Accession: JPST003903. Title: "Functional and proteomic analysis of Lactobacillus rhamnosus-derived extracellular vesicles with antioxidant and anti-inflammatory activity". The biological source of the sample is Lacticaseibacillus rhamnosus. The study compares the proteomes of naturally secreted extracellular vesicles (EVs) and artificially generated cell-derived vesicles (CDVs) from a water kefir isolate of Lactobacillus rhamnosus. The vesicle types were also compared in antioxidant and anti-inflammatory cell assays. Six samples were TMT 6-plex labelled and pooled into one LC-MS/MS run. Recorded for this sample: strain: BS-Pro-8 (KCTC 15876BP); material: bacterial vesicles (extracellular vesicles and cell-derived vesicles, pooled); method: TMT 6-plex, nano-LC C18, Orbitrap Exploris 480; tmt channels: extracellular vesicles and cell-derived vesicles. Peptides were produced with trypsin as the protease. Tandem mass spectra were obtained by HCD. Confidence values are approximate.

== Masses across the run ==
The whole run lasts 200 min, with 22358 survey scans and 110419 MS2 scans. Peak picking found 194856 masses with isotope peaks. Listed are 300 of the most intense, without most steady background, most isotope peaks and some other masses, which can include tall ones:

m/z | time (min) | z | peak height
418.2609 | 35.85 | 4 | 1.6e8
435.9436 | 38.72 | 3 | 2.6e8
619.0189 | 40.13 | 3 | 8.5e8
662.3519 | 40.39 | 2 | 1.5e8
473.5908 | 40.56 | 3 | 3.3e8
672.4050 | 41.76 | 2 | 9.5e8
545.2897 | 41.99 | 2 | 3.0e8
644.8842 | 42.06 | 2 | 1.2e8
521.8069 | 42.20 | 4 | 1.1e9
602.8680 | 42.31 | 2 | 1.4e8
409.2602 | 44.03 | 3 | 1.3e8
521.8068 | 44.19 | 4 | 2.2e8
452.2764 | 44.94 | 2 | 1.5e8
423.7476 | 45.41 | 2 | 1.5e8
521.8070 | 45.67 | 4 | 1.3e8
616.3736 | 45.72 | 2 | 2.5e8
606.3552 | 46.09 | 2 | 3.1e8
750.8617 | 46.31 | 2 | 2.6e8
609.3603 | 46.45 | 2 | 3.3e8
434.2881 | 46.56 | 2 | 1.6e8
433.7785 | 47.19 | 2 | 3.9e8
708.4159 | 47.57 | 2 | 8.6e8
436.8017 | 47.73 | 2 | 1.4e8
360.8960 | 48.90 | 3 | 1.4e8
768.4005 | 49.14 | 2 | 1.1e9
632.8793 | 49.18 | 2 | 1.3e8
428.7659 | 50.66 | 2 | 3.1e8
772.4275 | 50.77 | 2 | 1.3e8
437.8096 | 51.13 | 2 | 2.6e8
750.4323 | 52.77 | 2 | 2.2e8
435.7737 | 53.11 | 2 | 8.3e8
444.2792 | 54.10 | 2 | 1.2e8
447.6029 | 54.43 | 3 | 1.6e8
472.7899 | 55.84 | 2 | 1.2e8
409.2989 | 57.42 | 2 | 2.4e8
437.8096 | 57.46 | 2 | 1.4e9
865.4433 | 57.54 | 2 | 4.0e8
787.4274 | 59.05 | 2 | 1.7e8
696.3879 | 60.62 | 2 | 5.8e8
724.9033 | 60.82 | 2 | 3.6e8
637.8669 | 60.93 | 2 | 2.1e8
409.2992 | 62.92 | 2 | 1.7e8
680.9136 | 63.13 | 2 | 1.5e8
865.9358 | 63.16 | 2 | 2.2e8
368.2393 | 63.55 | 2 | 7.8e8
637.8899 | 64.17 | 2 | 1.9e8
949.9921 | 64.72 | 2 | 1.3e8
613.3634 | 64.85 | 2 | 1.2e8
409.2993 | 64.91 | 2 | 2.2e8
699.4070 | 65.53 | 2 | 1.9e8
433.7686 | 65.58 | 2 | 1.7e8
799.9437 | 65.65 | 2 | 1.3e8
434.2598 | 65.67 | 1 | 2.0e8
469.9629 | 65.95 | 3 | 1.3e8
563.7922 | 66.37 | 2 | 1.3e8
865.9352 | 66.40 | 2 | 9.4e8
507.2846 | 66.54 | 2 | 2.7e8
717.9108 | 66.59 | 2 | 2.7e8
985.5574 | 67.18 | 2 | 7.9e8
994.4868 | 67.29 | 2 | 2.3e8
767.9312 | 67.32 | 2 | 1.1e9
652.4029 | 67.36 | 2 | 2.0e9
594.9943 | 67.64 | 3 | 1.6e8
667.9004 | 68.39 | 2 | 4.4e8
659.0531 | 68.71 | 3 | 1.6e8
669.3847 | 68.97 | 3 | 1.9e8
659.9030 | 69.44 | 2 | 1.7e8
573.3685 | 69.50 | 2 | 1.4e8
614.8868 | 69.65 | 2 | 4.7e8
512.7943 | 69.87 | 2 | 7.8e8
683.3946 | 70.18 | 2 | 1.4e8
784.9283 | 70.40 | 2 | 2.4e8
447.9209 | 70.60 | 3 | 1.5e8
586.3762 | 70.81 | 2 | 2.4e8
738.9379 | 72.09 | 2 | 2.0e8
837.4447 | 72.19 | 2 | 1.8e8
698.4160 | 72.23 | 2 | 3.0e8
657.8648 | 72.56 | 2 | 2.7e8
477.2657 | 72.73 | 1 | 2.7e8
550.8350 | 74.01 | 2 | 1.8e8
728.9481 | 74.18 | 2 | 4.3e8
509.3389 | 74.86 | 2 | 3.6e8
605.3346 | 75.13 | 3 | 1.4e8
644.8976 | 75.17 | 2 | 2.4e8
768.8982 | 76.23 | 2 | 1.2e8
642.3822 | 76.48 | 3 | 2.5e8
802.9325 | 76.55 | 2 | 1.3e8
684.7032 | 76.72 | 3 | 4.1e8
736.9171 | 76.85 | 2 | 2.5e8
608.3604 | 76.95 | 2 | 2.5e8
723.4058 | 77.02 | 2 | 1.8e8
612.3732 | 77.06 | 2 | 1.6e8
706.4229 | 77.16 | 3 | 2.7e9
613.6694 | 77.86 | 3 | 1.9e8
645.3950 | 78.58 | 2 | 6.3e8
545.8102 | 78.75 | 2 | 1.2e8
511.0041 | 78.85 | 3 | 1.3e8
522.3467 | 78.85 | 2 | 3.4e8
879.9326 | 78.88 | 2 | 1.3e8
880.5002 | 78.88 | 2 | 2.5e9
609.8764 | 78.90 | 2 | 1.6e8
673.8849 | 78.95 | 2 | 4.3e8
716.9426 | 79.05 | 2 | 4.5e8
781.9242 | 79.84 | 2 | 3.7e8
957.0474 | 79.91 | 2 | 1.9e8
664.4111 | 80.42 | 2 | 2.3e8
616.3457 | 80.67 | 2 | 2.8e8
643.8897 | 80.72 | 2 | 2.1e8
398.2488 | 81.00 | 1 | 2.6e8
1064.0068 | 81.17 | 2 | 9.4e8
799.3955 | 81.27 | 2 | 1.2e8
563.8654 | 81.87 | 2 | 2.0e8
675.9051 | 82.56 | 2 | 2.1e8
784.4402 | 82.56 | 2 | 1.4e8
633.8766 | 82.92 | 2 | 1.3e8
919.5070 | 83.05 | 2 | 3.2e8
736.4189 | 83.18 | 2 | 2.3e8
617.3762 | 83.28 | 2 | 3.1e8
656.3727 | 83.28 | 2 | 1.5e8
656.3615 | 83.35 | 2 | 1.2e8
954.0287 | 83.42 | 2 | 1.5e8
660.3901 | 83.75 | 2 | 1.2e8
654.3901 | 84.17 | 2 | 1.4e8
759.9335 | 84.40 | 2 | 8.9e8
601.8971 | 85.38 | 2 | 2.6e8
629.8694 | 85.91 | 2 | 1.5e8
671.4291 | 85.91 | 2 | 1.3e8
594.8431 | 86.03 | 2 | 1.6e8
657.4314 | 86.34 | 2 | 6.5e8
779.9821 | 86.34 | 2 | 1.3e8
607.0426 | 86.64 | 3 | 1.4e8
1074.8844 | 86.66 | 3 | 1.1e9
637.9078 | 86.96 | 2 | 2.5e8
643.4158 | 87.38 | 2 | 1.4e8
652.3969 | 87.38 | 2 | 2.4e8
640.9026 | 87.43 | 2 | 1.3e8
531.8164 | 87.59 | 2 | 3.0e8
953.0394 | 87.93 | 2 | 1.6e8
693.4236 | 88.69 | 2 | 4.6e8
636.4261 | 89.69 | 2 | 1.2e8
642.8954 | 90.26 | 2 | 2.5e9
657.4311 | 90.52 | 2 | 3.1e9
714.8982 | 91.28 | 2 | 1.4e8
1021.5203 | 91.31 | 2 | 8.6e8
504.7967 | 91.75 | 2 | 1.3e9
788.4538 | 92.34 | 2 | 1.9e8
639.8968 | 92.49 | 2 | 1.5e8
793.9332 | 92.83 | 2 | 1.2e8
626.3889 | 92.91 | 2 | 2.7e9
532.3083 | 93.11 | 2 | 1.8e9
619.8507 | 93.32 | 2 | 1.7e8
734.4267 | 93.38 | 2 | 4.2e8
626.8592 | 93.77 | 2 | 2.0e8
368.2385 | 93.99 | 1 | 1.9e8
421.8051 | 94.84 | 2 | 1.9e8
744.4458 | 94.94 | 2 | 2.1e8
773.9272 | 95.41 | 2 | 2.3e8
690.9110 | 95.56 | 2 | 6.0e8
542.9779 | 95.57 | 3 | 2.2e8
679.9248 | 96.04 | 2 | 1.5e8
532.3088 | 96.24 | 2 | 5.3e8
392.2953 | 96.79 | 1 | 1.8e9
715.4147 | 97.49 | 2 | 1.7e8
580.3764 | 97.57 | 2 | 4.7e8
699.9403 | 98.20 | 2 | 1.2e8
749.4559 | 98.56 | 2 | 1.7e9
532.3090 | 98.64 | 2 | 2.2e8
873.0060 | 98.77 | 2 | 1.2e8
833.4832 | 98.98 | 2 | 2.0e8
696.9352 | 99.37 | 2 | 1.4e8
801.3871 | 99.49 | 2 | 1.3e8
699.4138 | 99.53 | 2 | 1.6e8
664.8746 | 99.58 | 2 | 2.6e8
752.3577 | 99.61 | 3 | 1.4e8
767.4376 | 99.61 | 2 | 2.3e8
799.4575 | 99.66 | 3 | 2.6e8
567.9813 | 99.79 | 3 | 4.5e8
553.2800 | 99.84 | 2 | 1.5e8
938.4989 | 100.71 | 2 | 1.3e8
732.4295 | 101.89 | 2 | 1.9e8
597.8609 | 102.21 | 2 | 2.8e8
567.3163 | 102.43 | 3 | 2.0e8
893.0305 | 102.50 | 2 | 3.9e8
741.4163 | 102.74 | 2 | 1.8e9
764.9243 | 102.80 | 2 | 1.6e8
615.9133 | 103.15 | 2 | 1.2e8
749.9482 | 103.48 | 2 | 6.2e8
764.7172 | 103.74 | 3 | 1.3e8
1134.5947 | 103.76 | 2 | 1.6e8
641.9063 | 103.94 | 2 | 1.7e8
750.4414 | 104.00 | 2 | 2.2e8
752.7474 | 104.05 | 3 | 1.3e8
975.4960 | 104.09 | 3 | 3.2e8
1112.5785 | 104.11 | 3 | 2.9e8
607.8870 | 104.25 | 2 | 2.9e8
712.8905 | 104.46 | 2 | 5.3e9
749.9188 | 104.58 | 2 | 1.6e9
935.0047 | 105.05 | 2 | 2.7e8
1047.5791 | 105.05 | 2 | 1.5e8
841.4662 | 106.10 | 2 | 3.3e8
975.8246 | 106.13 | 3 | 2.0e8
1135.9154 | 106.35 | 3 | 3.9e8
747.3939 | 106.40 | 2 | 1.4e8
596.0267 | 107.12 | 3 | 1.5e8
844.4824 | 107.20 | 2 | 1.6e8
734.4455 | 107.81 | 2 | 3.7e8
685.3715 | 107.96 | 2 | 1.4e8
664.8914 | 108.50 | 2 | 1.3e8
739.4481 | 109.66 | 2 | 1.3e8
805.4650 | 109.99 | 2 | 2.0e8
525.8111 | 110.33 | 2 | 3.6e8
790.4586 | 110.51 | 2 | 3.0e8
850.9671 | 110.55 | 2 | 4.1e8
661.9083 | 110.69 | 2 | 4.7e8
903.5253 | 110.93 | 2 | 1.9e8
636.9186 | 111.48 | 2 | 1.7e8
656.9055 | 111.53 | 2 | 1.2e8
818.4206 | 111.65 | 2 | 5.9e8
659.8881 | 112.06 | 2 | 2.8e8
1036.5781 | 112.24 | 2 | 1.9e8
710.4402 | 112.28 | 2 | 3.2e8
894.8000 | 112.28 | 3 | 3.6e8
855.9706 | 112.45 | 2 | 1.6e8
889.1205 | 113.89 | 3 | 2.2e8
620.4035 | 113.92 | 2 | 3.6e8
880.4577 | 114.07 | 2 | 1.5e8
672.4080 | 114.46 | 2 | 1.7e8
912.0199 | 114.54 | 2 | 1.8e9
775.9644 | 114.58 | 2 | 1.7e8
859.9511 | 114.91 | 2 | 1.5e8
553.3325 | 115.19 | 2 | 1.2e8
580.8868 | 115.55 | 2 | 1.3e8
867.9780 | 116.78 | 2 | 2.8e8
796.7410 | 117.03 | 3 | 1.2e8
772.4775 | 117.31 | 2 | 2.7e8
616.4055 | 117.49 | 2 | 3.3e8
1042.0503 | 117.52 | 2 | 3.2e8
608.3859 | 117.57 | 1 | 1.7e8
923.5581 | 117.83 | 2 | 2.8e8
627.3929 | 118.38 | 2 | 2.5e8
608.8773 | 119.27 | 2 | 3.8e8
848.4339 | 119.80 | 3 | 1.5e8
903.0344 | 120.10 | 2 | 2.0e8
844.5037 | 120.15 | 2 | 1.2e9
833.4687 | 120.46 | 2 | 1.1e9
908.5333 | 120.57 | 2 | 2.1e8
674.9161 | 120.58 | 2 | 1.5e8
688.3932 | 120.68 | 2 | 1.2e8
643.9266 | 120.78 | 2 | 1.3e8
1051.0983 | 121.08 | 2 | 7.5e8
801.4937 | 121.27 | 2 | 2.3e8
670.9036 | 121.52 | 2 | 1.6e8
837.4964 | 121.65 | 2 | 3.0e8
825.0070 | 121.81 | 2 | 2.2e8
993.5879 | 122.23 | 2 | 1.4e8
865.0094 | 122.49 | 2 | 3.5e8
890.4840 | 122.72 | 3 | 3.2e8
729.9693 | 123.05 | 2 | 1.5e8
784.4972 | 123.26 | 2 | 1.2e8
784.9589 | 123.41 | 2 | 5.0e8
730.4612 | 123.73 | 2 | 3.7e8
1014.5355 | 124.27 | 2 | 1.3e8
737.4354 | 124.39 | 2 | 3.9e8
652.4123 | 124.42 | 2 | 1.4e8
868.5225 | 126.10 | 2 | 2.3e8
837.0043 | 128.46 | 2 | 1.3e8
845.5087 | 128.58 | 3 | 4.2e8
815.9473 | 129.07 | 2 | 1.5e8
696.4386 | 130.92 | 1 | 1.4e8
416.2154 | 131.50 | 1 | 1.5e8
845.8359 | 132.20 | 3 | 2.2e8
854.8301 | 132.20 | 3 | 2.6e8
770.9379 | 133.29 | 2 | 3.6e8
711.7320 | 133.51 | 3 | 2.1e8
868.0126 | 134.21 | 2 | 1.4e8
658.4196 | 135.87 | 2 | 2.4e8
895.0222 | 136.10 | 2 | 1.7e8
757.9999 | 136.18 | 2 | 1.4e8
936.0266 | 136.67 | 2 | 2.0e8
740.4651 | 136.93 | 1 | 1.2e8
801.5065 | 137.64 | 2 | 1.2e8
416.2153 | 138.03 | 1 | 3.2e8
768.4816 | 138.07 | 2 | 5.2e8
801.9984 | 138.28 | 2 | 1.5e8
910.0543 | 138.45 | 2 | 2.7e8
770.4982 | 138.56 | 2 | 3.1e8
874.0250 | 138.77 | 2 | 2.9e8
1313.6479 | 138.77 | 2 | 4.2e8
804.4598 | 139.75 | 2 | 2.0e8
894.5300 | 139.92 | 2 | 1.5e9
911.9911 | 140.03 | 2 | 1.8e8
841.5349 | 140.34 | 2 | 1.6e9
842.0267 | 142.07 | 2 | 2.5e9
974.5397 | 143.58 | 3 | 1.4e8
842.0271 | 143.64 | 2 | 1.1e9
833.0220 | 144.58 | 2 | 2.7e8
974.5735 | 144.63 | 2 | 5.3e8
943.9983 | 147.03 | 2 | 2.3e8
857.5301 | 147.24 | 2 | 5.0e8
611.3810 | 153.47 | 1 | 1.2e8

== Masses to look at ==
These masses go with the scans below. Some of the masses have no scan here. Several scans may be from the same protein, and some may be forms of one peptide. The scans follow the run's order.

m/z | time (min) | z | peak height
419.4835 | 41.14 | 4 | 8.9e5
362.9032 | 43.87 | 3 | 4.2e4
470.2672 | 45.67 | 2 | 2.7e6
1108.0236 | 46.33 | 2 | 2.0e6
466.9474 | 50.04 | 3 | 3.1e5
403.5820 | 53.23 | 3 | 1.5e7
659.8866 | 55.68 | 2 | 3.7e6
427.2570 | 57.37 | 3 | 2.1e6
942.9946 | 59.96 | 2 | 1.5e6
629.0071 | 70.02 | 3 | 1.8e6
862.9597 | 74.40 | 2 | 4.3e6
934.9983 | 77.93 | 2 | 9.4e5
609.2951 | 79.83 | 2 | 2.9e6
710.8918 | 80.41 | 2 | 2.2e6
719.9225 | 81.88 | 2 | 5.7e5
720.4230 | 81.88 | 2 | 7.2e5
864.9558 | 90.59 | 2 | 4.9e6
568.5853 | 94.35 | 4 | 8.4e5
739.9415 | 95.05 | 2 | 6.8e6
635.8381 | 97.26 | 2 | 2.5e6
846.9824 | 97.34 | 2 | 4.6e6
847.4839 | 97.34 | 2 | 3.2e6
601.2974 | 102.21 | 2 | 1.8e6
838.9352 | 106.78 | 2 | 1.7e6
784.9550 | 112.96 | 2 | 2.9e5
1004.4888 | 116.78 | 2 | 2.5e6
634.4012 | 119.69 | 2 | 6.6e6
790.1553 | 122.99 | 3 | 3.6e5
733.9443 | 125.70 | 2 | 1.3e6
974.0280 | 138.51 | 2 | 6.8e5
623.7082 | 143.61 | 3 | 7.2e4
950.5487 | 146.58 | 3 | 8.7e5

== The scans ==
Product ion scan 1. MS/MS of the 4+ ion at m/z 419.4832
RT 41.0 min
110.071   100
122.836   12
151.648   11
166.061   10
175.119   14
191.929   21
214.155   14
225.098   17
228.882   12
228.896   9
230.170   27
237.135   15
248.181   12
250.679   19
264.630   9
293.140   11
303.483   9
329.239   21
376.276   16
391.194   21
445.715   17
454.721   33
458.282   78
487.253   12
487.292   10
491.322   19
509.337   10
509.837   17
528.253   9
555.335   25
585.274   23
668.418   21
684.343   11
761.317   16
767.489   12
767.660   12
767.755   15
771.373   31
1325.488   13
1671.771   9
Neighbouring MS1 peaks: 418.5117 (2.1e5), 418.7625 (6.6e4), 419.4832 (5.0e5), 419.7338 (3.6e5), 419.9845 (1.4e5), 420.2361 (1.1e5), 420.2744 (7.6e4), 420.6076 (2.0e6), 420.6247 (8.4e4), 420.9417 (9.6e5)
Proposed peptide: [+229.1629]-VEPIVHSVGHSER
Probability: 99%
Source protein: Valine--tRNA ligase (valS, A0AB74ICL7)
Fragment matches:
mz,ion
175.119,y1
391.194,y3
528.253,y4
264.630,y4²⁺
585.274,y5
293.140,y5²⁺
684.343,y6
771.373,y7
454.721,y8²⁺
303.483,y8³⁺
329.239,b1
458.282,b2
555.335,b3
668.418,b4
767.489,b5
445.715,y8-H2O²⁺
487.292,b7-H2O²⁺
225.098,internal-HS
237.135,internal-VH
110.071,imm. H
230.170,tag ion

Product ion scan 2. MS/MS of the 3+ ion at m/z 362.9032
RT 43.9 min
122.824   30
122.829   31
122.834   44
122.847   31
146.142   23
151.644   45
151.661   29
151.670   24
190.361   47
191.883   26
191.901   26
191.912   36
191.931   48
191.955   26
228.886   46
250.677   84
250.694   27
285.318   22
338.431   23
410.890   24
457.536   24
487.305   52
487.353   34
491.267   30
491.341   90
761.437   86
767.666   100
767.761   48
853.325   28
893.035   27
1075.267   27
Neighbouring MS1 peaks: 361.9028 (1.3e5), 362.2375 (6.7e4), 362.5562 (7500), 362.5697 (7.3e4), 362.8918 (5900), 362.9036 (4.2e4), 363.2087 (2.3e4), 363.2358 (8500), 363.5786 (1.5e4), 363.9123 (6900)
Proposed peptide: unknown

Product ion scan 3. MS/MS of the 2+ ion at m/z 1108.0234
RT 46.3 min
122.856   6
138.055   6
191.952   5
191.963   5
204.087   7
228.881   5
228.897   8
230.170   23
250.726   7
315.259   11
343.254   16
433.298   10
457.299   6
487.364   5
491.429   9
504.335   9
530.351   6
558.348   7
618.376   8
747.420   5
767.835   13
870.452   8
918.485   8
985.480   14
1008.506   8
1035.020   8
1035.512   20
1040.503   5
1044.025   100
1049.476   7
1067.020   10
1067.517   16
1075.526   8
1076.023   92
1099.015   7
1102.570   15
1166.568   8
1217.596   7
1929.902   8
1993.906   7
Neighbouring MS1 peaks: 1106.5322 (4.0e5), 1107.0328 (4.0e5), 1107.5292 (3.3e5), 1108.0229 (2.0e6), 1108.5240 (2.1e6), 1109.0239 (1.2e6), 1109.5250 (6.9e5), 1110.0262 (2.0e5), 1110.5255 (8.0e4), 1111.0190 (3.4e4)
Proposed peptide: [+229.1629]-INTM[+15.9949]NDDGTM[+15.9949]NENAGK[+229.1629]
Probability: 99%
Source protein: Valine--tRNA ligase (valS, A0AB74ICL7)
Fragment matches:
mz,ion
433.298,y2
504.335,y3
618.376,y4
747.420,y5
1008.506,y7
1166.568,y9
343.254,b1
457.299,b2
558.348,b3
1049.476,b7
1102.570,y9-CH4SO
1217.596,y10-CH4SO
870.452,b6-CH4SO
985.480,b7-CH4SO
315.259,a1
530.351,a3
1076.023,prec-CH4SO²⁺
1099.015,prec-H2O²⁺
230.170,tag ion

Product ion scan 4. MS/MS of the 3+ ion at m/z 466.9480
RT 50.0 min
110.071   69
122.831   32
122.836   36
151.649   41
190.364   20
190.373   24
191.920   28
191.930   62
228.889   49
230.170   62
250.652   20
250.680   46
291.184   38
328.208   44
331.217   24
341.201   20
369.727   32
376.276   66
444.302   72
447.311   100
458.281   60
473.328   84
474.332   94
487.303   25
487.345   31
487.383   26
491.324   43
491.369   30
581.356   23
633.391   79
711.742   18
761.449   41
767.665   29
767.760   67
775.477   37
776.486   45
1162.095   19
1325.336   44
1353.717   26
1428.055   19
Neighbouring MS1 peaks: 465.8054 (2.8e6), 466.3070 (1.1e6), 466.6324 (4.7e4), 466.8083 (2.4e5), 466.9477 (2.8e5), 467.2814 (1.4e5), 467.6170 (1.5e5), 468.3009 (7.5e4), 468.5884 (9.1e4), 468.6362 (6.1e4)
Proposed peptide: [+229.1629]-TIHGQWAK[+229.1629]
Probability: 98%
Source protein: Valine--tRNA ligase (valS, A0AB74ICL7)
Fragment matches:
mz,ion
376.276,y1
447.311,y2
633.391,y3
761.449,y4
331.217,b1
444.302,b2
581.356,b3
291.184,b3²⁺
110.071,imm. H
230.170,tag ion

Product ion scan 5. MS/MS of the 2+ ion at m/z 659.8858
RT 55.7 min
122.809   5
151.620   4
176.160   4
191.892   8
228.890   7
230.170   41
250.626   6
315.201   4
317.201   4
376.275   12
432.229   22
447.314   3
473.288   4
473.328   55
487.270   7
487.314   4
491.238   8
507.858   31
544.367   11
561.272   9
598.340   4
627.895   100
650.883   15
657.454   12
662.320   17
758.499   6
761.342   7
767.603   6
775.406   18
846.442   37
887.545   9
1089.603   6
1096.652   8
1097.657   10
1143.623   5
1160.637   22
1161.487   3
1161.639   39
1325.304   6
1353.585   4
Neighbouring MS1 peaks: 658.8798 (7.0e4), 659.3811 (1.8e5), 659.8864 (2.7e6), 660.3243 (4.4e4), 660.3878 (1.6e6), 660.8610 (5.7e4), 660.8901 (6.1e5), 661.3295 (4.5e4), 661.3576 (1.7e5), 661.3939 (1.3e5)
Proposed peptide: [+229.1629]-SDETLAPK[+229.1629]
Probability: 99%
Source protein: Valine--tRNA ligase (valS, A0AB74ICL7)
Fragment matches:
mz,ion
376.275,y1
473.328,y2
544.367,y3
657.454,y4
758.499,y5
887.545,y6
317.201,b1
432.229,b2
561.272,b3
662.320,b4
775.406,b5
846.442,b6
650.883,prec-H2O²⁺
230.170,tag ion

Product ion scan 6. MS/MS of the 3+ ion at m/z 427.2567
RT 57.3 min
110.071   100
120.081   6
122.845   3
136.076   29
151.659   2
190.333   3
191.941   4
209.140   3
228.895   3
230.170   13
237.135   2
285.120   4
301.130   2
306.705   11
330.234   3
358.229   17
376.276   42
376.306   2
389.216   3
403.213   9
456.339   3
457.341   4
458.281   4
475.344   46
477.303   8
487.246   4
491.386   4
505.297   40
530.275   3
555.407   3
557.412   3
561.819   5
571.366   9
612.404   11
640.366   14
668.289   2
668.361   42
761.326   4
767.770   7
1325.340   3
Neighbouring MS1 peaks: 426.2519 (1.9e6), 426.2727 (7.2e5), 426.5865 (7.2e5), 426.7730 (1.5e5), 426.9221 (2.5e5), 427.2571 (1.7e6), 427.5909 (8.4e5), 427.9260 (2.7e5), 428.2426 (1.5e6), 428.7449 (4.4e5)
Proposed peptide: [+229.1629]-GAFYHVK[+229.1629]
Probability: 98%
Source protein: Valine--tRNA ligase (valS, A0AB74ICL7)
Fragment matches:
mz,ion
376.276,y1
475.344,y2
612.404,y3
306.705,y3²⁺
358.229,b2
505.297,b3
668.361,b4
403.213,b5²⁺
330.234,a2
477.303,a3
640.366,a4
209.140,internal-HV-CO
237.135,internal-HV
301.130,internal-YH
110.071,imm. H
120.081,imm. F
136.076,imm. Y
230.170,tag ion

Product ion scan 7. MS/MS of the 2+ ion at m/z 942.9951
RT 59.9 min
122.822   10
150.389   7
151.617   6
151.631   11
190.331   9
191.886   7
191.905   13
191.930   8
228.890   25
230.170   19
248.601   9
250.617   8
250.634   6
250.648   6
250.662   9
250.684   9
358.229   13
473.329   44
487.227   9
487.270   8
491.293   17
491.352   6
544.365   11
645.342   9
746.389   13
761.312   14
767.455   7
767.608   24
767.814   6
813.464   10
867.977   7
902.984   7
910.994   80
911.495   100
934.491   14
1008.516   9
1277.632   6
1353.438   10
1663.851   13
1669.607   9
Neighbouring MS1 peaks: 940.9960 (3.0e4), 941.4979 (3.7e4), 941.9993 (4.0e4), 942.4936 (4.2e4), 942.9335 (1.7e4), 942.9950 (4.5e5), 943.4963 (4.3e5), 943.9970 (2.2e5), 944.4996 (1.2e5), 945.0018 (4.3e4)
Proposed peptide: [+229.1629]-QTGETYVGM[+15.9949]EAPK[+229.1629]
Probability: 99%
Source protein: Valine--tRNA ligase (valS, A0AB74ICL7)
Fragment matches:
mz,ion
473.329,y2
544.365,y3
358.229,b1
645.342,b4
746.389,b5
1008.516,b7
813.464,y6-CH4SO
910.994,prec-CH4SO²⁺
230.170,tag ion
911.495,prec-CH4SO²⁺ iso1

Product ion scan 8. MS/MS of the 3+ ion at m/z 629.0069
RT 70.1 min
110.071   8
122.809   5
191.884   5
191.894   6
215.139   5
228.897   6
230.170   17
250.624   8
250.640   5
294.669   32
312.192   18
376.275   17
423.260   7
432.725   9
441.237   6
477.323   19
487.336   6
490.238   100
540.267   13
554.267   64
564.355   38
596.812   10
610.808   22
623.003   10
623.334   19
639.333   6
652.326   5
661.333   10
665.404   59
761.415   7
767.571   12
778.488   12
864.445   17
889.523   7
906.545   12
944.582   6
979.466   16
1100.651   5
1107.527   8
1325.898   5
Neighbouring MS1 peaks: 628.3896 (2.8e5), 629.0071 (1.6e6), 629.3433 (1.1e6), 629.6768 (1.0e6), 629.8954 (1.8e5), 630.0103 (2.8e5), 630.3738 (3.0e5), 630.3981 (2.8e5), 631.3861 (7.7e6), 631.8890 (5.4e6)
Proposed peptide: [+229.1629]-RSDFEDQLTSTK[+229.1629]
Probability: 99%
Source protein: Valine--tRNA ligase (valS, A0AB74ICL7)
Fragment matches:
mz,ion
376.275,y1
477.323,y2
564.355,y3
665.404,y4
778.488,y5
906.545,y6
294.669,b3²⁺
864.445,b5
432.725,b5²⁺
979.466,b6
490.238,b6²⁺
1107.527,b7
554.267,b7²⁺
610.808,b8²⁺
661.333,b9²⁺
889.523,y6-NH3
652.326,b9-H2O²⁺
623.003,prec-H2O³⁺
623.334,prec-NH3³⁺
215.139,internal-LT
230.170,tag ion

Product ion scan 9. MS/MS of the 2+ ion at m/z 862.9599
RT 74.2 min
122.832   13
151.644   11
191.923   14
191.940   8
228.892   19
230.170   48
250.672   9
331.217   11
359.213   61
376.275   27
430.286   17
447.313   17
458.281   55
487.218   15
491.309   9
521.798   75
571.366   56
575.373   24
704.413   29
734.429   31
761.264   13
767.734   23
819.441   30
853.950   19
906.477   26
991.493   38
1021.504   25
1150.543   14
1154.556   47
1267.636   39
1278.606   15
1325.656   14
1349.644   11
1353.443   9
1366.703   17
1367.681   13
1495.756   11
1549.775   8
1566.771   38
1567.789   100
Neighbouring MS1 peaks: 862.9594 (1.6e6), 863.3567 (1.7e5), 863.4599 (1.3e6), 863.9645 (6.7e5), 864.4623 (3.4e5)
Proposed peptide: [+229.1629]-EVLYGDDEQAK[+229.1629]
Probability: 99%
Source protein: Valine--tRNA ligase (valS, A0AB74ICL7)
Fragment matches:
mz,ion
376.275,y1
447.313,y2
575.373,y3
704.413,y4
819.441,y5
991.493,y7
1154.556,y8
1267.636,y9
1366.703,y10
359.213,b1
458.281,b2
571.366,b3
734.429,b4
906.477,b6
1021.504,b7
1150.543,b8
1278.606,b9
1349.644,b10
331.217,a1
430.286,a2
853.950,prec-H2O²⁺
230.170,tag ion

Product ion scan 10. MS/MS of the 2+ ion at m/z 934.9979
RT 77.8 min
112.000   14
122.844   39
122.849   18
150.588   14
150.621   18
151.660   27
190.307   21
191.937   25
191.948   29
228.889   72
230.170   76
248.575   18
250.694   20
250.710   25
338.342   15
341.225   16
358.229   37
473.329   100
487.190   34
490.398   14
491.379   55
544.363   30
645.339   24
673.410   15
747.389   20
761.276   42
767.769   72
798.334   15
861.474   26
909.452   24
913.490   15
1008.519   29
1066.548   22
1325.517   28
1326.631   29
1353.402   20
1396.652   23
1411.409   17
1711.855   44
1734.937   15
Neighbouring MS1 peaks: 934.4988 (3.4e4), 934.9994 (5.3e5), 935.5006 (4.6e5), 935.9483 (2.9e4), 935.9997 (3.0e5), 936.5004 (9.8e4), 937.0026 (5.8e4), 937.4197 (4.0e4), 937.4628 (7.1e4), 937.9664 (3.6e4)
Against scan 7, this peptide measures about 15.99 Da lighter. The peaks in common include scan 7's b1, b4, b7, y2 and y3.
Proposed peptide: [+229.1629]-QTGETYVGMEAPK[+229.1629]
Probability: 99%
Source protein: Valine--tRNA ligase (valS, A0AB74ICL7)
Fragment matches:
mz,ion
473.329,y2
544.363,y3
673.410,y4
861.474,y6
358.229,b1
645.339,b4
909.452,b6
1008.519,b7
1396.652,b11
747.389,y12-H2O²⁺
230.170,tag ion

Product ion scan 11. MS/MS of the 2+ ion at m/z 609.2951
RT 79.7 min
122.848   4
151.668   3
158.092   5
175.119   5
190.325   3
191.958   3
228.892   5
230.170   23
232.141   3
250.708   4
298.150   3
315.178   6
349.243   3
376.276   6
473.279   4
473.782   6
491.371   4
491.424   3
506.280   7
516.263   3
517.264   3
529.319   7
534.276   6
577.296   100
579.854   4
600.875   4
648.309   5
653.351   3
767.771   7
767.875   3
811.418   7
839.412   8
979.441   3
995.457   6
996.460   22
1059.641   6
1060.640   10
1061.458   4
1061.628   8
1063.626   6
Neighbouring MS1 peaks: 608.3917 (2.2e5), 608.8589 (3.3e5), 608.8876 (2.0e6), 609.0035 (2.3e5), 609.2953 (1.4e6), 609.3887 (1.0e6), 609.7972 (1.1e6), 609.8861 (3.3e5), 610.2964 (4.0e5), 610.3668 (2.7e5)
Proposed peptide: [+229.1629]-FEFGEM[+15.9949]GR
Probability: 90%
Source protein: Valine--tRNA ligase (valS, A0AB74ICL7)
Fragment matches:
mz,ion
175.119,y1
232.141,y2
506.280,b2
653.351,b3
839.412,b5
158.092,y1-NH3
315.178,y3-CH4SO
648.309,y6-CH4SO
349.243,a1
811.418,a5
577.296,prec-CH4SO²⁺
230.170,tag ion

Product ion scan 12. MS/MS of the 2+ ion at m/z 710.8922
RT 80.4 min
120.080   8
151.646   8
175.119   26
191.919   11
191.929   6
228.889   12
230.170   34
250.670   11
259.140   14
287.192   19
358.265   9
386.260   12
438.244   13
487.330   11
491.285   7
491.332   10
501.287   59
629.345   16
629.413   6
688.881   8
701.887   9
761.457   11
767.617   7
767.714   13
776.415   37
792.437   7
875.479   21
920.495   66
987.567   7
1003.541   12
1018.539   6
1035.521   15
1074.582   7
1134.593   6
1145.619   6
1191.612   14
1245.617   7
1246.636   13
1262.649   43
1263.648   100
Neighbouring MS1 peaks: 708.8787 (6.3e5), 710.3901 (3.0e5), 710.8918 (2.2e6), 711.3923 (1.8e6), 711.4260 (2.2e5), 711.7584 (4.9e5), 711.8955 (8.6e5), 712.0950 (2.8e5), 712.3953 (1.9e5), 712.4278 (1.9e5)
Proposed peptide: [+229.1629]-GVDGAFVQAATR
Probability: 99%
Source protein: Cytokinin riboside 5'-monophosphate phosphoribohydrolase (E6L36_06135, A0A508Z9X2)
Fragment matches:
mz,ion
175.119,y1
792.437,y7
920.495,y9
1035.521,y10
1134.593,y11
287.192,b1
386.260,b2
501.287,b3
629.345,b5
776.415,b6
875.479,b7
1003.541,b8
1074.582,b9
1145.619,b10
259.140,y2-NH3
358.265,a2
701.887,prec-H2O²⁺
120.080,imm. F
230.170,tag ion

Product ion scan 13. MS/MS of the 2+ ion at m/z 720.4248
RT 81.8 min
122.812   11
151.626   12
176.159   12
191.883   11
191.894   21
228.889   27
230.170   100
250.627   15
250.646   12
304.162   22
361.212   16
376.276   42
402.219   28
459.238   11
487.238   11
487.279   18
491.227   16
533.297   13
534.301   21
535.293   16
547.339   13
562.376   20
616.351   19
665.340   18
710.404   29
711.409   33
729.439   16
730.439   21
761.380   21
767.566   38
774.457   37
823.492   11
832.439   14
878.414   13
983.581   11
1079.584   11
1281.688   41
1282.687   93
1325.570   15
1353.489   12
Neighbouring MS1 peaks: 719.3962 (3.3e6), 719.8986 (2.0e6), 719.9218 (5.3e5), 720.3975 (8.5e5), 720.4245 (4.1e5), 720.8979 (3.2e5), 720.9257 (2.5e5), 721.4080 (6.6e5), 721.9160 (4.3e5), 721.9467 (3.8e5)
Proposed peptide: [+229.1629]-GDTLIYGGGK[+229.1629] selected as M+1
Probability: 99%
Source protein: Cytokinin riboside 5'-monophosphate phosphoribohydrolase (E6L36_06135, A0A508Z9X2)
Fragment matches:
mz,ion
376.276,y1
547.339,y4
710.404,y5
823.492,y6
402.219,b2
616.351,b4
729.439,b5
711.409,prec-NH3²⁺
230.170,tag ion
730.439,b5 iso1

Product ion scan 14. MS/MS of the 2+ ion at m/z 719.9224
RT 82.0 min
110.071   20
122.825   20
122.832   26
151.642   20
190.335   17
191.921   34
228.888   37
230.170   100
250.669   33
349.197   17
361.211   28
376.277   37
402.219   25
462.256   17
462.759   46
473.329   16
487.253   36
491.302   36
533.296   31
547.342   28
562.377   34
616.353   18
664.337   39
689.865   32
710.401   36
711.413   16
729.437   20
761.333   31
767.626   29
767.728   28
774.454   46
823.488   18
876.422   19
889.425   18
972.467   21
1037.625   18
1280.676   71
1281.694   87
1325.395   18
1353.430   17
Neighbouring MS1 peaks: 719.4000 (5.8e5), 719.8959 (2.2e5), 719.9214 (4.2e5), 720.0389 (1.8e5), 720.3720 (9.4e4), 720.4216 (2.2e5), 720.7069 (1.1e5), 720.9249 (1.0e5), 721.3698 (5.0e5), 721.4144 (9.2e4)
Proposed peptide: [+229.1629]-GDTLIYGGGK[+229.1629]
Probability: 99%
Source protein: Cytokinin riboside 5'-monophosphate phosphoribohydrolase (E6L36_06135, A0A508Z9X2)
Fragment matches:
mz,ion
376.277,y1
547.342,y4
710.401,y5
823.488,y6
1037.625,y8
402.219,b2
616.353,b4
729.437,b5
711.413,prec-NH3²⁺
230.170,tag ion

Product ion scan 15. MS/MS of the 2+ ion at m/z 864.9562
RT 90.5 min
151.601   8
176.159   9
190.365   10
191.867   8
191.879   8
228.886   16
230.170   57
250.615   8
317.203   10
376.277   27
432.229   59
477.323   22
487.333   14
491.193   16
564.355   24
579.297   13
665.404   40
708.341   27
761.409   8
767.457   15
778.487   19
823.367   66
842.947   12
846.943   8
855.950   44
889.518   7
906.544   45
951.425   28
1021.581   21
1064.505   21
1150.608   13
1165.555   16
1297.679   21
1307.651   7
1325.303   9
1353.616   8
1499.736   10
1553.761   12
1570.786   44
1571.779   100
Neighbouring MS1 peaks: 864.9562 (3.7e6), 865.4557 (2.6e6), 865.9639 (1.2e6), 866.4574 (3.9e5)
Against scan 8, this peptide measures about 156.10 Da lighter. The peaks in common include that scan's y1, y2, y3, y4, y5 and y6. Shifted by that mass: that scan's b5 to 708.341 (b4 here), b6 to 823.367 (b5 here), b7 to 951.425 (b6 here).
Proposed peptide: [+229.1629]-SDFEDQLTSTK[+229.1629]
Probability: 99%
Source protein: Valine--tRNA ligase (valS, A0AB74ICL7)
Fragment matches:
mz,ion
376.277,y1
477.323,y2
564.355,y3
665.404,y4
778.487,y5
906.544,y6
1021.581,y7
1150.608,y8
1297.679,y9
317.203,b1
432.229,b2
579.297,b3
708.341,b4
823.367,b5
951.425,b6
1064.505,b7
1165.555,b8
889.518,y6-NH3
855.950,prec-H2O²⁺
230.170,tag ion

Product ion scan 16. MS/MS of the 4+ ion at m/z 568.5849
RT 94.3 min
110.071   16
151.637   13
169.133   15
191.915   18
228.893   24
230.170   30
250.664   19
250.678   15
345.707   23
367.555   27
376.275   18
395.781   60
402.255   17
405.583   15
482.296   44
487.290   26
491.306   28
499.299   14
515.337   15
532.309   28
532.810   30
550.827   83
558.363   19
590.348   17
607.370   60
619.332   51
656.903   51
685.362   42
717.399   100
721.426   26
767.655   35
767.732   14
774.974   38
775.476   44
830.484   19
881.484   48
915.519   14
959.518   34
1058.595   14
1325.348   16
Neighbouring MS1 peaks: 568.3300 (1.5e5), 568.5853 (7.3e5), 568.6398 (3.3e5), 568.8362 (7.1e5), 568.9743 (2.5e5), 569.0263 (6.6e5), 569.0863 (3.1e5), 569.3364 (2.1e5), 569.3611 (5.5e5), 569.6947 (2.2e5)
Proposed peptide: [+229.1629]-TALSDIEVIHK[+229.1629]DDK[+229.1629]
Probability: 99%
Source protein: Valine--tRNA ligase (valS, A0AB74ICL7)
Fragment matches:
mz,ion
376.275,y1
491.306,y2
482.296,y4²⁺
550.827,y5²⁺
367.555,y5³⁺
607.370,y6²⁺
656.903,y7²⁺
721.426,y8²⁺
402.255,b2
515.337,b3
717.399,b5
830.484,b6
959.518,b7
1058.595,b8
110.071,imm. H
230.170,tag ion

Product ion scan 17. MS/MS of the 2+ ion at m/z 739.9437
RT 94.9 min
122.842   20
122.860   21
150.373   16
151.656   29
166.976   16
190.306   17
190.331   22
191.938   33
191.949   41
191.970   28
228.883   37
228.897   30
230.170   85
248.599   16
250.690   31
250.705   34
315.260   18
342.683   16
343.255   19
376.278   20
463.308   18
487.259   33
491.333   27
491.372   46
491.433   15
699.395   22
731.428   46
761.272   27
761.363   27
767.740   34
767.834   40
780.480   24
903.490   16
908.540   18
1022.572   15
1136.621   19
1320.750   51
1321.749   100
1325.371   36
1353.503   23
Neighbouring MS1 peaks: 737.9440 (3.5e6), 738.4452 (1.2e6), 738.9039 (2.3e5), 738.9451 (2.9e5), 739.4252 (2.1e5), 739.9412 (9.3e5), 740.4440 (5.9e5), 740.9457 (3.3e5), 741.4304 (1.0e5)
Proposed peptide: [+229.1629]-LNNQGFLSK[+229.1629]
Probability: 99%
Source protein: Valine--tRNA ligase (valS, A0AB74ICL7)
Fragment matches:
mz,ion
376.278,y1
463.308,y2
780.480,y5
908.540,y6
1022.572,y7
1136.621,y8
343.255,b1
699.395,b4
903.490,b6
315.260,a1
731.428,prec-NH3²⁺
230.170,tag ion

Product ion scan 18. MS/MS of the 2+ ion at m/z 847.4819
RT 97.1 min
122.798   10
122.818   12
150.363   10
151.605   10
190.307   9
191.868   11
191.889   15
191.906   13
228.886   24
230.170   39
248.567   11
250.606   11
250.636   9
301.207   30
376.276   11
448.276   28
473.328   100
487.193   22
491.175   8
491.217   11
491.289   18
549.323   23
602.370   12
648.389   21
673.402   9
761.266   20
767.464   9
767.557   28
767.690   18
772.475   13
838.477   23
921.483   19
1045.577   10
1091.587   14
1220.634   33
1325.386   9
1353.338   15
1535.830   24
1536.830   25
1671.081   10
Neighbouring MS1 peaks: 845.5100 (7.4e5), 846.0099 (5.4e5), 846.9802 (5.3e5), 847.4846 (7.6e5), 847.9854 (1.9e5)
Proposed peptide: [+229.1629]-AFTVGTDVAEPK[+229.1629] selected as M+1
Probability: 99%
Source protein: Valine--tRNA ligase (valS, A0AB74ICL7)
Fragment matches:
mz,ion
376.276,y1
473.328,y2
602.370,y3
673.402,y4
772.475,y5
1045.577,y8
301.207,b1
448.276,b2
549.323,b3
648.389,b4
921.483,b7
1091.587,b9
1220.634,b10
838.477,prec-NH3²⁺
230.170,tag ion

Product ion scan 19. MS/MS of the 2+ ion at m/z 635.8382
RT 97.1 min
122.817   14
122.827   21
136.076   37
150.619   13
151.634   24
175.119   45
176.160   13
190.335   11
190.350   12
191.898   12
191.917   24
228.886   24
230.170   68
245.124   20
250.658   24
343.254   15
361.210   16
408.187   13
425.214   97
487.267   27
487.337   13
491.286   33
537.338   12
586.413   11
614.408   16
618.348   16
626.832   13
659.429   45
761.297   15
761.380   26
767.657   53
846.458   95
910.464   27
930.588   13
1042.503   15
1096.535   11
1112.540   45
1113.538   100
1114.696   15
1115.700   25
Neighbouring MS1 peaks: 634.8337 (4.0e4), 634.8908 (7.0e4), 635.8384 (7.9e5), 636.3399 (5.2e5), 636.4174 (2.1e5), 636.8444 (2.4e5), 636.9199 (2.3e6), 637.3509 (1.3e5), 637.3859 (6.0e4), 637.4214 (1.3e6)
Proposed peptide: [+229.1629]-MGLSLDYSR
Probability: 95%
Source protein: Valine--tRNA ligase (valS, A0AB74ICL7)
Fragment matches:
mz,ion
175.119,y1
425.214,y3
910.464,y8
361.210,b1
618.348,b4
846.458,b6
245.124,y2-NH3
408.187,y3-NH3
626.832,prec-H2O²⁺
136.076,imm. Y
230.170,tag ion

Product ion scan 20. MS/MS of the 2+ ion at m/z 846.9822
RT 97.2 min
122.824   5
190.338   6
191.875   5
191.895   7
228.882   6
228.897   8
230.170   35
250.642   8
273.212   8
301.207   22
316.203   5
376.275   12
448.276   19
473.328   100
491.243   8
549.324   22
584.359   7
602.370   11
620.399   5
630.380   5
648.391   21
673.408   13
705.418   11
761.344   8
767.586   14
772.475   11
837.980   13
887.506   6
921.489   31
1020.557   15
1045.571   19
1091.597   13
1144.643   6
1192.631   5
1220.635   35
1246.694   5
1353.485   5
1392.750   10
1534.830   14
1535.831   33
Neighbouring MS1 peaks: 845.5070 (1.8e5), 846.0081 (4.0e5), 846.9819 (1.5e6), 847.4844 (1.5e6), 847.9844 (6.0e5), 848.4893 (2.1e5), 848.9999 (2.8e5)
Proposed peptide: [+229.1629]-AFTVGTDVAEPK[+229.1629]
Probability: 99%
Source protein: Valine--tRNA ligase (valS, A0AB74ICL7)
Fragment matches:
mz,ion
376.275,y1
473.328,y2
602.370,y3
673.408,y4
772.475,y5
887.506,y6
1045.571,y8
1144.643,y9
1392.750,y11
301.207,b1
448.276,b2
549.324,b3
648.391,b4
705.418,b5
921.489,b7
1020.557,b8
1091.597,b9
1220.635,b10
584.359,y3-H2O
630.380,b4-H2O
273.212,a1
620.399,a4
837.980,prec-H2O²⁺
230.170,tag ion

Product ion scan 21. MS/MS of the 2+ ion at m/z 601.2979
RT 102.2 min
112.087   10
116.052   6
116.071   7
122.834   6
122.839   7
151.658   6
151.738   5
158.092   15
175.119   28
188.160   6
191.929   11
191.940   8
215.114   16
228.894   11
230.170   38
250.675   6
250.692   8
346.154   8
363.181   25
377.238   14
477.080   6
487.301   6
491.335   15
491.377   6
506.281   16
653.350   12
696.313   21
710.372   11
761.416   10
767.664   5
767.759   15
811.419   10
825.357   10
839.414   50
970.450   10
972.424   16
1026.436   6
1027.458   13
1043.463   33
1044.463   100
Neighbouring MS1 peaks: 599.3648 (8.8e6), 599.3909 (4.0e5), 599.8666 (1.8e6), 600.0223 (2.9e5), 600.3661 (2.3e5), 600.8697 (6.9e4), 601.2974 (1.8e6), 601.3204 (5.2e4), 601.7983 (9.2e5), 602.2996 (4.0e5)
Relative to scan 11, this peptide measures about 15.99 Da lighter. Shared peaks include that scan's b2, b3, b5 and y1.
Proposed peptide: [+229.1629]-FEFGEMGR
Probability: 99%
Source protein: Valine--tRNA ligase (valS, A0AB74ICL7)
Fragment matches:
mz,ion
175.119,y1
363.181,y3
696.313,y6
825.357,y7
377.238,b1
506.281,b2
653.350,b3
710.372,b4
839.414,b5
970.450,b6
158.092,y1-NH3
215.114,y2-NH3
346.154,y3-NH3
811.419,a5
112.087,imm. R-NH3
230.170,tag ion

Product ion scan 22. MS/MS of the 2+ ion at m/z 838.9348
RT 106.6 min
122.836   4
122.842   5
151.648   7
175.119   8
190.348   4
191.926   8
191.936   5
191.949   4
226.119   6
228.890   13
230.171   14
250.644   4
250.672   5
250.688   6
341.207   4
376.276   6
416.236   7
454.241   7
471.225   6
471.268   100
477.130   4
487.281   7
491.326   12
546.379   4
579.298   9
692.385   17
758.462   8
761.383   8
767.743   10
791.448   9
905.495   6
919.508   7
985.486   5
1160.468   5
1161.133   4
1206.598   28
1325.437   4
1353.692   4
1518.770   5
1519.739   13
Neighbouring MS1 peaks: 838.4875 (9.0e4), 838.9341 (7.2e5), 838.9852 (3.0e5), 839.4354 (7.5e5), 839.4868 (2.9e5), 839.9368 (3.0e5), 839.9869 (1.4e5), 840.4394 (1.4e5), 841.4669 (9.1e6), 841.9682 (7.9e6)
Proposed peptide: [+229.1629]-GEYIVNWDPQAR
Probability: 99%
Source protein: Valine--tRNA ligase (valS, A0AB74ICL7)
Fragment matches:
mz,ion
175.119,y1
471.268,y4
985.486,y8
416.236,b2
579.298,b3
692.385,b4
791.448,b5
905.495,b6
1206.598,b8
454.241,y4-NH3
226.119,internal-PQ
230.171,tag ion

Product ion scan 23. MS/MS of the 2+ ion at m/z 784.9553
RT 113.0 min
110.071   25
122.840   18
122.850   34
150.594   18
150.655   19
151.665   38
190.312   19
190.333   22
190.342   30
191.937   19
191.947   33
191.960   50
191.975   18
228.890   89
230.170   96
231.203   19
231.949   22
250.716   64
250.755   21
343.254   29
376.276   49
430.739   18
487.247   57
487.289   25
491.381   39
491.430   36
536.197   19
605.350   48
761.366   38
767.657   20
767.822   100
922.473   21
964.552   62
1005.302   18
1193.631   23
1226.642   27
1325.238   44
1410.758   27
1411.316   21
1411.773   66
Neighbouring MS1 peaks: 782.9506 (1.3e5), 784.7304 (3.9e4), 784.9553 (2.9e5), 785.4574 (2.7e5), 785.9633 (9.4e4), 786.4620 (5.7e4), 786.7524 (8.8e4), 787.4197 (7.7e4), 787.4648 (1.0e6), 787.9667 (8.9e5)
Proposed peptide: [+229.1629]-LFDSTESLAK[+229.1629]
Probability: 50%
Source protein: Uncharacterized protein (E6L36_08475, A0A508Z582), if the peptide is right
Fragment matches:
mz,ion
376.276,y1
964.552,y7
1226.642,y9
343.254,b1
605.350,b3
922.473,b6
1193.631,b9
230.170,tag ion

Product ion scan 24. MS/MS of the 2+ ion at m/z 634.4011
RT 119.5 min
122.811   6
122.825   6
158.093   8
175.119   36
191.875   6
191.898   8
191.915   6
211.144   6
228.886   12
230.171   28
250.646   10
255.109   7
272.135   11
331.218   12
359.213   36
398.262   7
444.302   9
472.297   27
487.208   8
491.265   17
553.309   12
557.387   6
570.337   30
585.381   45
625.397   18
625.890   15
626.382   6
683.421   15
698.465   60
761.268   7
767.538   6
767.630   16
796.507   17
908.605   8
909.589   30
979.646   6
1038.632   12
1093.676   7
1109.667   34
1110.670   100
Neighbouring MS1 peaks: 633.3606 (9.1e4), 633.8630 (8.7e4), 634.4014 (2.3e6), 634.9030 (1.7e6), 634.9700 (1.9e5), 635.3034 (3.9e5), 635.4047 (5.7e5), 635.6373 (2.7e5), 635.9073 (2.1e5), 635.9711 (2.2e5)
Proposed peptide: [+229.1629]-ELILPLANR
Probability: 99%
Source protein: Valine--tRNA ligase (valS, A0AB74ICL7)
Fragment matches:
mz,ion
175.119,y1
570.337,y5
683.421,y6
796.507,y7
909.589,y8
359.213,b1
472.297,b2
585.381,b3
698.465,b4
908.605,b6
979.646,b7
1093.676,b8
158.093,y1-NH3
272.135,y2-NH3
553.309,y5-NH3
331.218,a1
444.302,a2
557.387,a3
625.397,prec-H2O²⁺
625.890,prec-NH3²⁺
211.144,internal-LP
230.171,tag ion

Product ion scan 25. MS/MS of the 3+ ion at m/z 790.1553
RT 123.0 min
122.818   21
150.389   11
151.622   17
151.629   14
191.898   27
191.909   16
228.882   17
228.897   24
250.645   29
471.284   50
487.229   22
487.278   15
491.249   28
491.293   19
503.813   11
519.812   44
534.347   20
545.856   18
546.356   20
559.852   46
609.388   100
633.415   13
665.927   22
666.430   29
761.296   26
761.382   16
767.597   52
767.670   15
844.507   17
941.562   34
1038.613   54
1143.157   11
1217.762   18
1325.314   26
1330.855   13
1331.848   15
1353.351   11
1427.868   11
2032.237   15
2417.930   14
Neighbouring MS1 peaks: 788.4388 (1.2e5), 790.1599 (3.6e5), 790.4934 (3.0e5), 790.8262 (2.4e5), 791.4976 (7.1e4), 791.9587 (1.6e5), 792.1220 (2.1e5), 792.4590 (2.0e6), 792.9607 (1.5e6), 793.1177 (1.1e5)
Proposed peptide: [+229.1629]-AK[+229.1629]PYSIVIPPPNVTGK[+229.1629]
Probability: 90%
Source protein: Valine--tRNA ligase (valS, A0AB74ICL7)
Fragment matches:
mz,ion
534.347,y3
633.415,y4
844.507,y6
941.562,y7
471.284,y7²⁺
1038.613,y8
519.812,y8²⁺
559.852,b6²⁺
1217.762,b7
609.388,b7²⁺
1330.855,b8
665.927,b8²⁺
666.430,b8²⁺ iso1
1331.848,b8 iso1

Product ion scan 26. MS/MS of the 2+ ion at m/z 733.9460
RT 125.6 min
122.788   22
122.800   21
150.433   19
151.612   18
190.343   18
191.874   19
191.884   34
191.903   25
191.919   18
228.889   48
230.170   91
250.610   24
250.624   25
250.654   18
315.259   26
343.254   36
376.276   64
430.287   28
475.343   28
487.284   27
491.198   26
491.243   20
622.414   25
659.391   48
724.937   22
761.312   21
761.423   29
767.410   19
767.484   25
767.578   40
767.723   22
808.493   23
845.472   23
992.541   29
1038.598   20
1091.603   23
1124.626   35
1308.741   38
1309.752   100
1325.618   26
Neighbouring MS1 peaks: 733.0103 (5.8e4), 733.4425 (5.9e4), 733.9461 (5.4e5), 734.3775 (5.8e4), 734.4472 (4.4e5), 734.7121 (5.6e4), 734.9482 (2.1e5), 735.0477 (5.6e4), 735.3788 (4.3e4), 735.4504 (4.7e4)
Proposed peptide: [+229.1629]-LSTQWFVK[+229.1629]
Probability: 99%
Source protein: Valine--tRNA ligase (valS, A0AB74ICL7)
Fragment matches:
mz,ion
376.276,y1
475.343,y2
622.414,y3
808.493,y4
1124.626,y7
343.254,b1
430.287,b2
659.391,b4
845.472,b5
992.541,b6
1091.603,b7
315.259,a1
724.937,prec-H2O²⁺
230.170,tag ion

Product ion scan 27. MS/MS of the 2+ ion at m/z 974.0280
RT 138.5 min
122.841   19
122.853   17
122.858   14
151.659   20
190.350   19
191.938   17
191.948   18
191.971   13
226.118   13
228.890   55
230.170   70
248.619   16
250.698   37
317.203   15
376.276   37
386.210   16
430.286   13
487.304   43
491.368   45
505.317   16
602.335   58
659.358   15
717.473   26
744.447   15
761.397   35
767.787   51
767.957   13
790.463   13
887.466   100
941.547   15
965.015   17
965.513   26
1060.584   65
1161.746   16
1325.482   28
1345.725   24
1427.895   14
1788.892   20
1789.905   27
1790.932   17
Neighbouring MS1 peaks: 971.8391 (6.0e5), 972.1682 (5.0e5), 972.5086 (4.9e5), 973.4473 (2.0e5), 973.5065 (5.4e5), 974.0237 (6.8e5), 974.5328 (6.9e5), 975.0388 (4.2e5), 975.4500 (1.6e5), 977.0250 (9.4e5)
Proposed peptide: [+229.1629]-SLGN[+0.9840]GIDPMDVIEK[+229.1629]
Probability: 99%
Source protein: Valine--tRNA ligase (valS, A0AB74ICL7)
Fragment matches:
mz,ion
376.276,y1
505.317,y2
717.473,y4
1060.584,y7
1345.725,y10
317.203,b1
430.286,b2
487.304,b3
602.335,b4
659.358,b5
887.466,b7
965.015,prec-H2O²⁺
965.513,prec-NH3²⁺
230.170,tag ion

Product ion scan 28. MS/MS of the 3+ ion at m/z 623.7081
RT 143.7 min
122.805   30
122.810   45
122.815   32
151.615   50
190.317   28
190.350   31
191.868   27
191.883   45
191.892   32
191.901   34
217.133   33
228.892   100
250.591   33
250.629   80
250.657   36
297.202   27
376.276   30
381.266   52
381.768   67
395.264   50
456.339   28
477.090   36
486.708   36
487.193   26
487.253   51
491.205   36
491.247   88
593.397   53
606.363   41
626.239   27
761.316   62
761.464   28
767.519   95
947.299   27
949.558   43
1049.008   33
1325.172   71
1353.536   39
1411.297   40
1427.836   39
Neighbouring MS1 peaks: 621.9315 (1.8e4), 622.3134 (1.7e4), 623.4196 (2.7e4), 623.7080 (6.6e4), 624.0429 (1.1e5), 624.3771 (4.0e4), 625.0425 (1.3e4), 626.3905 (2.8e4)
Proposed peptide: [+229.1629]-LLHPVMPFVTEK[+229.1629]
Probability: 99%
Source protein: Valine--tRNA ligase (valS, A0AB74ICL7)
Fragment matches:
mz,ion
376.276,y1
606.363,y3
949.558,y6
456.339,b2
593.397,b3
297.202,b3²⁺
395.264,b5²⁺

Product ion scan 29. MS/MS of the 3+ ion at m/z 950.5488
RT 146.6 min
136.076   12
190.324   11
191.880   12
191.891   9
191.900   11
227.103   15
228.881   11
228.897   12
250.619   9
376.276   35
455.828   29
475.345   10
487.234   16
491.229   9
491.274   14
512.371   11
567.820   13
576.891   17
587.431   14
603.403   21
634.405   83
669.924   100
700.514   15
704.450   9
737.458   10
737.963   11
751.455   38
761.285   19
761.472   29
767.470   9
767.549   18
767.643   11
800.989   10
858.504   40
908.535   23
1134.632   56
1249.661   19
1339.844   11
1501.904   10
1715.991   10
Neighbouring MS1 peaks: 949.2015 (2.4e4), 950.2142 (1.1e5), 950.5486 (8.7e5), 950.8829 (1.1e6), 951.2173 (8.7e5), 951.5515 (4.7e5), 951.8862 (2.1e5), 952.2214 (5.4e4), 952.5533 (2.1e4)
Proposed peptide: [+229.1629]-K[+229.1629]IPIIEDAYVDPEFGTGAVK[+229.1629]
Probability: 99%
Source protein: Valine--tRNA ligase (valS, A0AB74ICL7)
Fragment matches:
mz,ion
376.276,y1
475.345,y2
603.403,y4
704.450,y5
761.472,y6
908.535,y7
1134.632,y9
567.820,y9²⁺
1249.661,y10
587.431,b1
700.514,b2
455.828,b4²⁺
512.371,b5²⁺
576.891,b6²⁺
634.405,b7²⁺
669.924,b8²⁺
1501.904,b9
751.455,b9²⁺
800.989,b10²⁺
1715.991,b11
858.504,b11²⁺
227.103,internal-PE
136.076,imm. Y

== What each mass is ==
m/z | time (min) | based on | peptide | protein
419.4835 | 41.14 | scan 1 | [+229.1629]-VEPIVHSVGHSER | valS
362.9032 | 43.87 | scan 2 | not assigned | -
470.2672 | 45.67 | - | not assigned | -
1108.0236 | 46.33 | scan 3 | [+229.1629]-INTM[+15.9949]NDDGTM[+15.9949]NENAGK[+229.1629] | valS
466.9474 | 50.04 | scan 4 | [+229.1629]-TIHGQWAK[+229.1629] | valS
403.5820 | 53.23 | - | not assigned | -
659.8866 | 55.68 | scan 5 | [+229.1629]-SDETLAPK[+229.1629] | valS
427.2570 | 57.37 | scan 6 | [+229.1629]-GAFYHVK[+229.1629] | valS
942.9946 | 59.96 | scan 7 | [+229.1629]-QTGETYVGM[+15.9949]EAPK[+229.1629] | valS
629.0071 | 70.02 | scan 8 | [+229.1629]-RSDFEDQLTSTK[+229.1629] | valS
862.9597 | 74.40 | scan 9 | [+229.1629]-EVLYGDDEQAK[+229.1629] | valS
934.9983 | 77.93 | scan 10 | [+229.1629]-QTGETYVGMEAPK[+229.1629] | valS
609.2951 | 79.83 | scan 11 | [+229.1629]-FEFGEM[+15.9949]GR | valS
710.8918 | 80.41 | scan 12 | [+229.1629]-GVDGAFVQAATR | Cytokinin riboside 5'-monophosphate phosphoribohydrolase (A0A508Z9X2)
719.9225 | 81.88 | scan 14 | [+229.1629]-GDTLIYGGGK[+229.1629] | Cytokinin riboside 5'-monophosphate phosphoribohydrolase (A0A508Z9X2)
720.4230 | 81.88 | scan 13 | [+229.1629]-GDTLIYGGGK[+229.1629] selected as M+1 | Cytokinin riboside 5'-monophosphate phosphoribohydrolase (A0A508Z9X2)
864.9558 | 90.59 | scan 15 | [+229.1629]-SDFEDQLTSTK[+229.1629] | valS
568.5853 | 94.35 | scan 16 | [+229.1629]-TALSDIEVIHK[+229.1629]DDK[+229.1629] | valS
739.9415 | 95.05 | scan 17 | [+229.1629]-LNNQGFLSK[+229.1629] | valS
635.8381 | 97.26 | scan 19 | [+229.1629]-MGLSLDYSR | valS
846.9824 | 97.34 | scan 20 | [+229.1629]-AFTVGTDVAEPK[+229.1629] | valS
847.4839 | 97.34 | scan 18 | [+229.1629]-AFTVGTDVAEPK[+229.1629] selected as M+1 | valS
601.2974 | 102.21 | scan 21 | [+229.1629]-FEFGEMGR | valS
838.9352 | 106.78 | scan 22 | [+229.1629]-GEYIVNWDPQAR | valS
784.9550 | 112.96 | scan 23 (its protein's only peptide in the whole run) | [+229.1629]-LFDSTESLAK[+229.1629] (uncertain) | Uncharacterized protein (A0A508Z582), if the peptide is right (rests on one peptide)
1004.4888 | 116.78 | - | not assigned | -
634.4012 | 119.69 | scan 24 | [+229.1629]-ELILPLANR | valS
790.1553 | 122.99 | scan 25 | [+229.1629]-AK[+229.1629]PYSIVIPPPNVTGK[+229.1629] | valS
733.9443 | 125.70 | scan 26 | [+229.1629]-LSTQWFVK[+229.1629] | valS
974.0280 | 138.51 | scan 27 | [+229.1629]-SLGN[+0.9840]GIDPMDVIEK[+229.1629] | valS
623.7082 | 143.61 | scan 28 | [+229.1629]-LLHPVMPFVTEK[+229.1629] | valS
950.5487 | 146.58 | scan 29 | [+229.1629]-K[+229.1629]IPIIEDAYVDPEFGTGAVK[+229.1629] | valS

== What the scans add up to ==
- Scans 1, 3, 4, 5, 6, 7, 8, 9, 10, 11, 15, 16, 17, 18, 19, 20, 21, 22, 24, 25, 26, 27, 28 and 29: 21 peptides of Valine--tRNA ligase (valS, A0AB74ICL7). These scans cover residues 2-9, 37-52, 128-144, 173-205, 247-275, 296-311, 337-349, 358-365, 424-436, 528-541, 628-635, 655-665, 682-693, 781-792, 839-847 and 860-871 of its 880 residues.
- Scans 12, 13 and 14: 2 peptides of Cytokinin riboside 5'-monophosphate phosphoribohydrolase (E6L36_06135, A0A508Z9X2). These scans cover residues 12-23 and 32-41 of its 187 residues.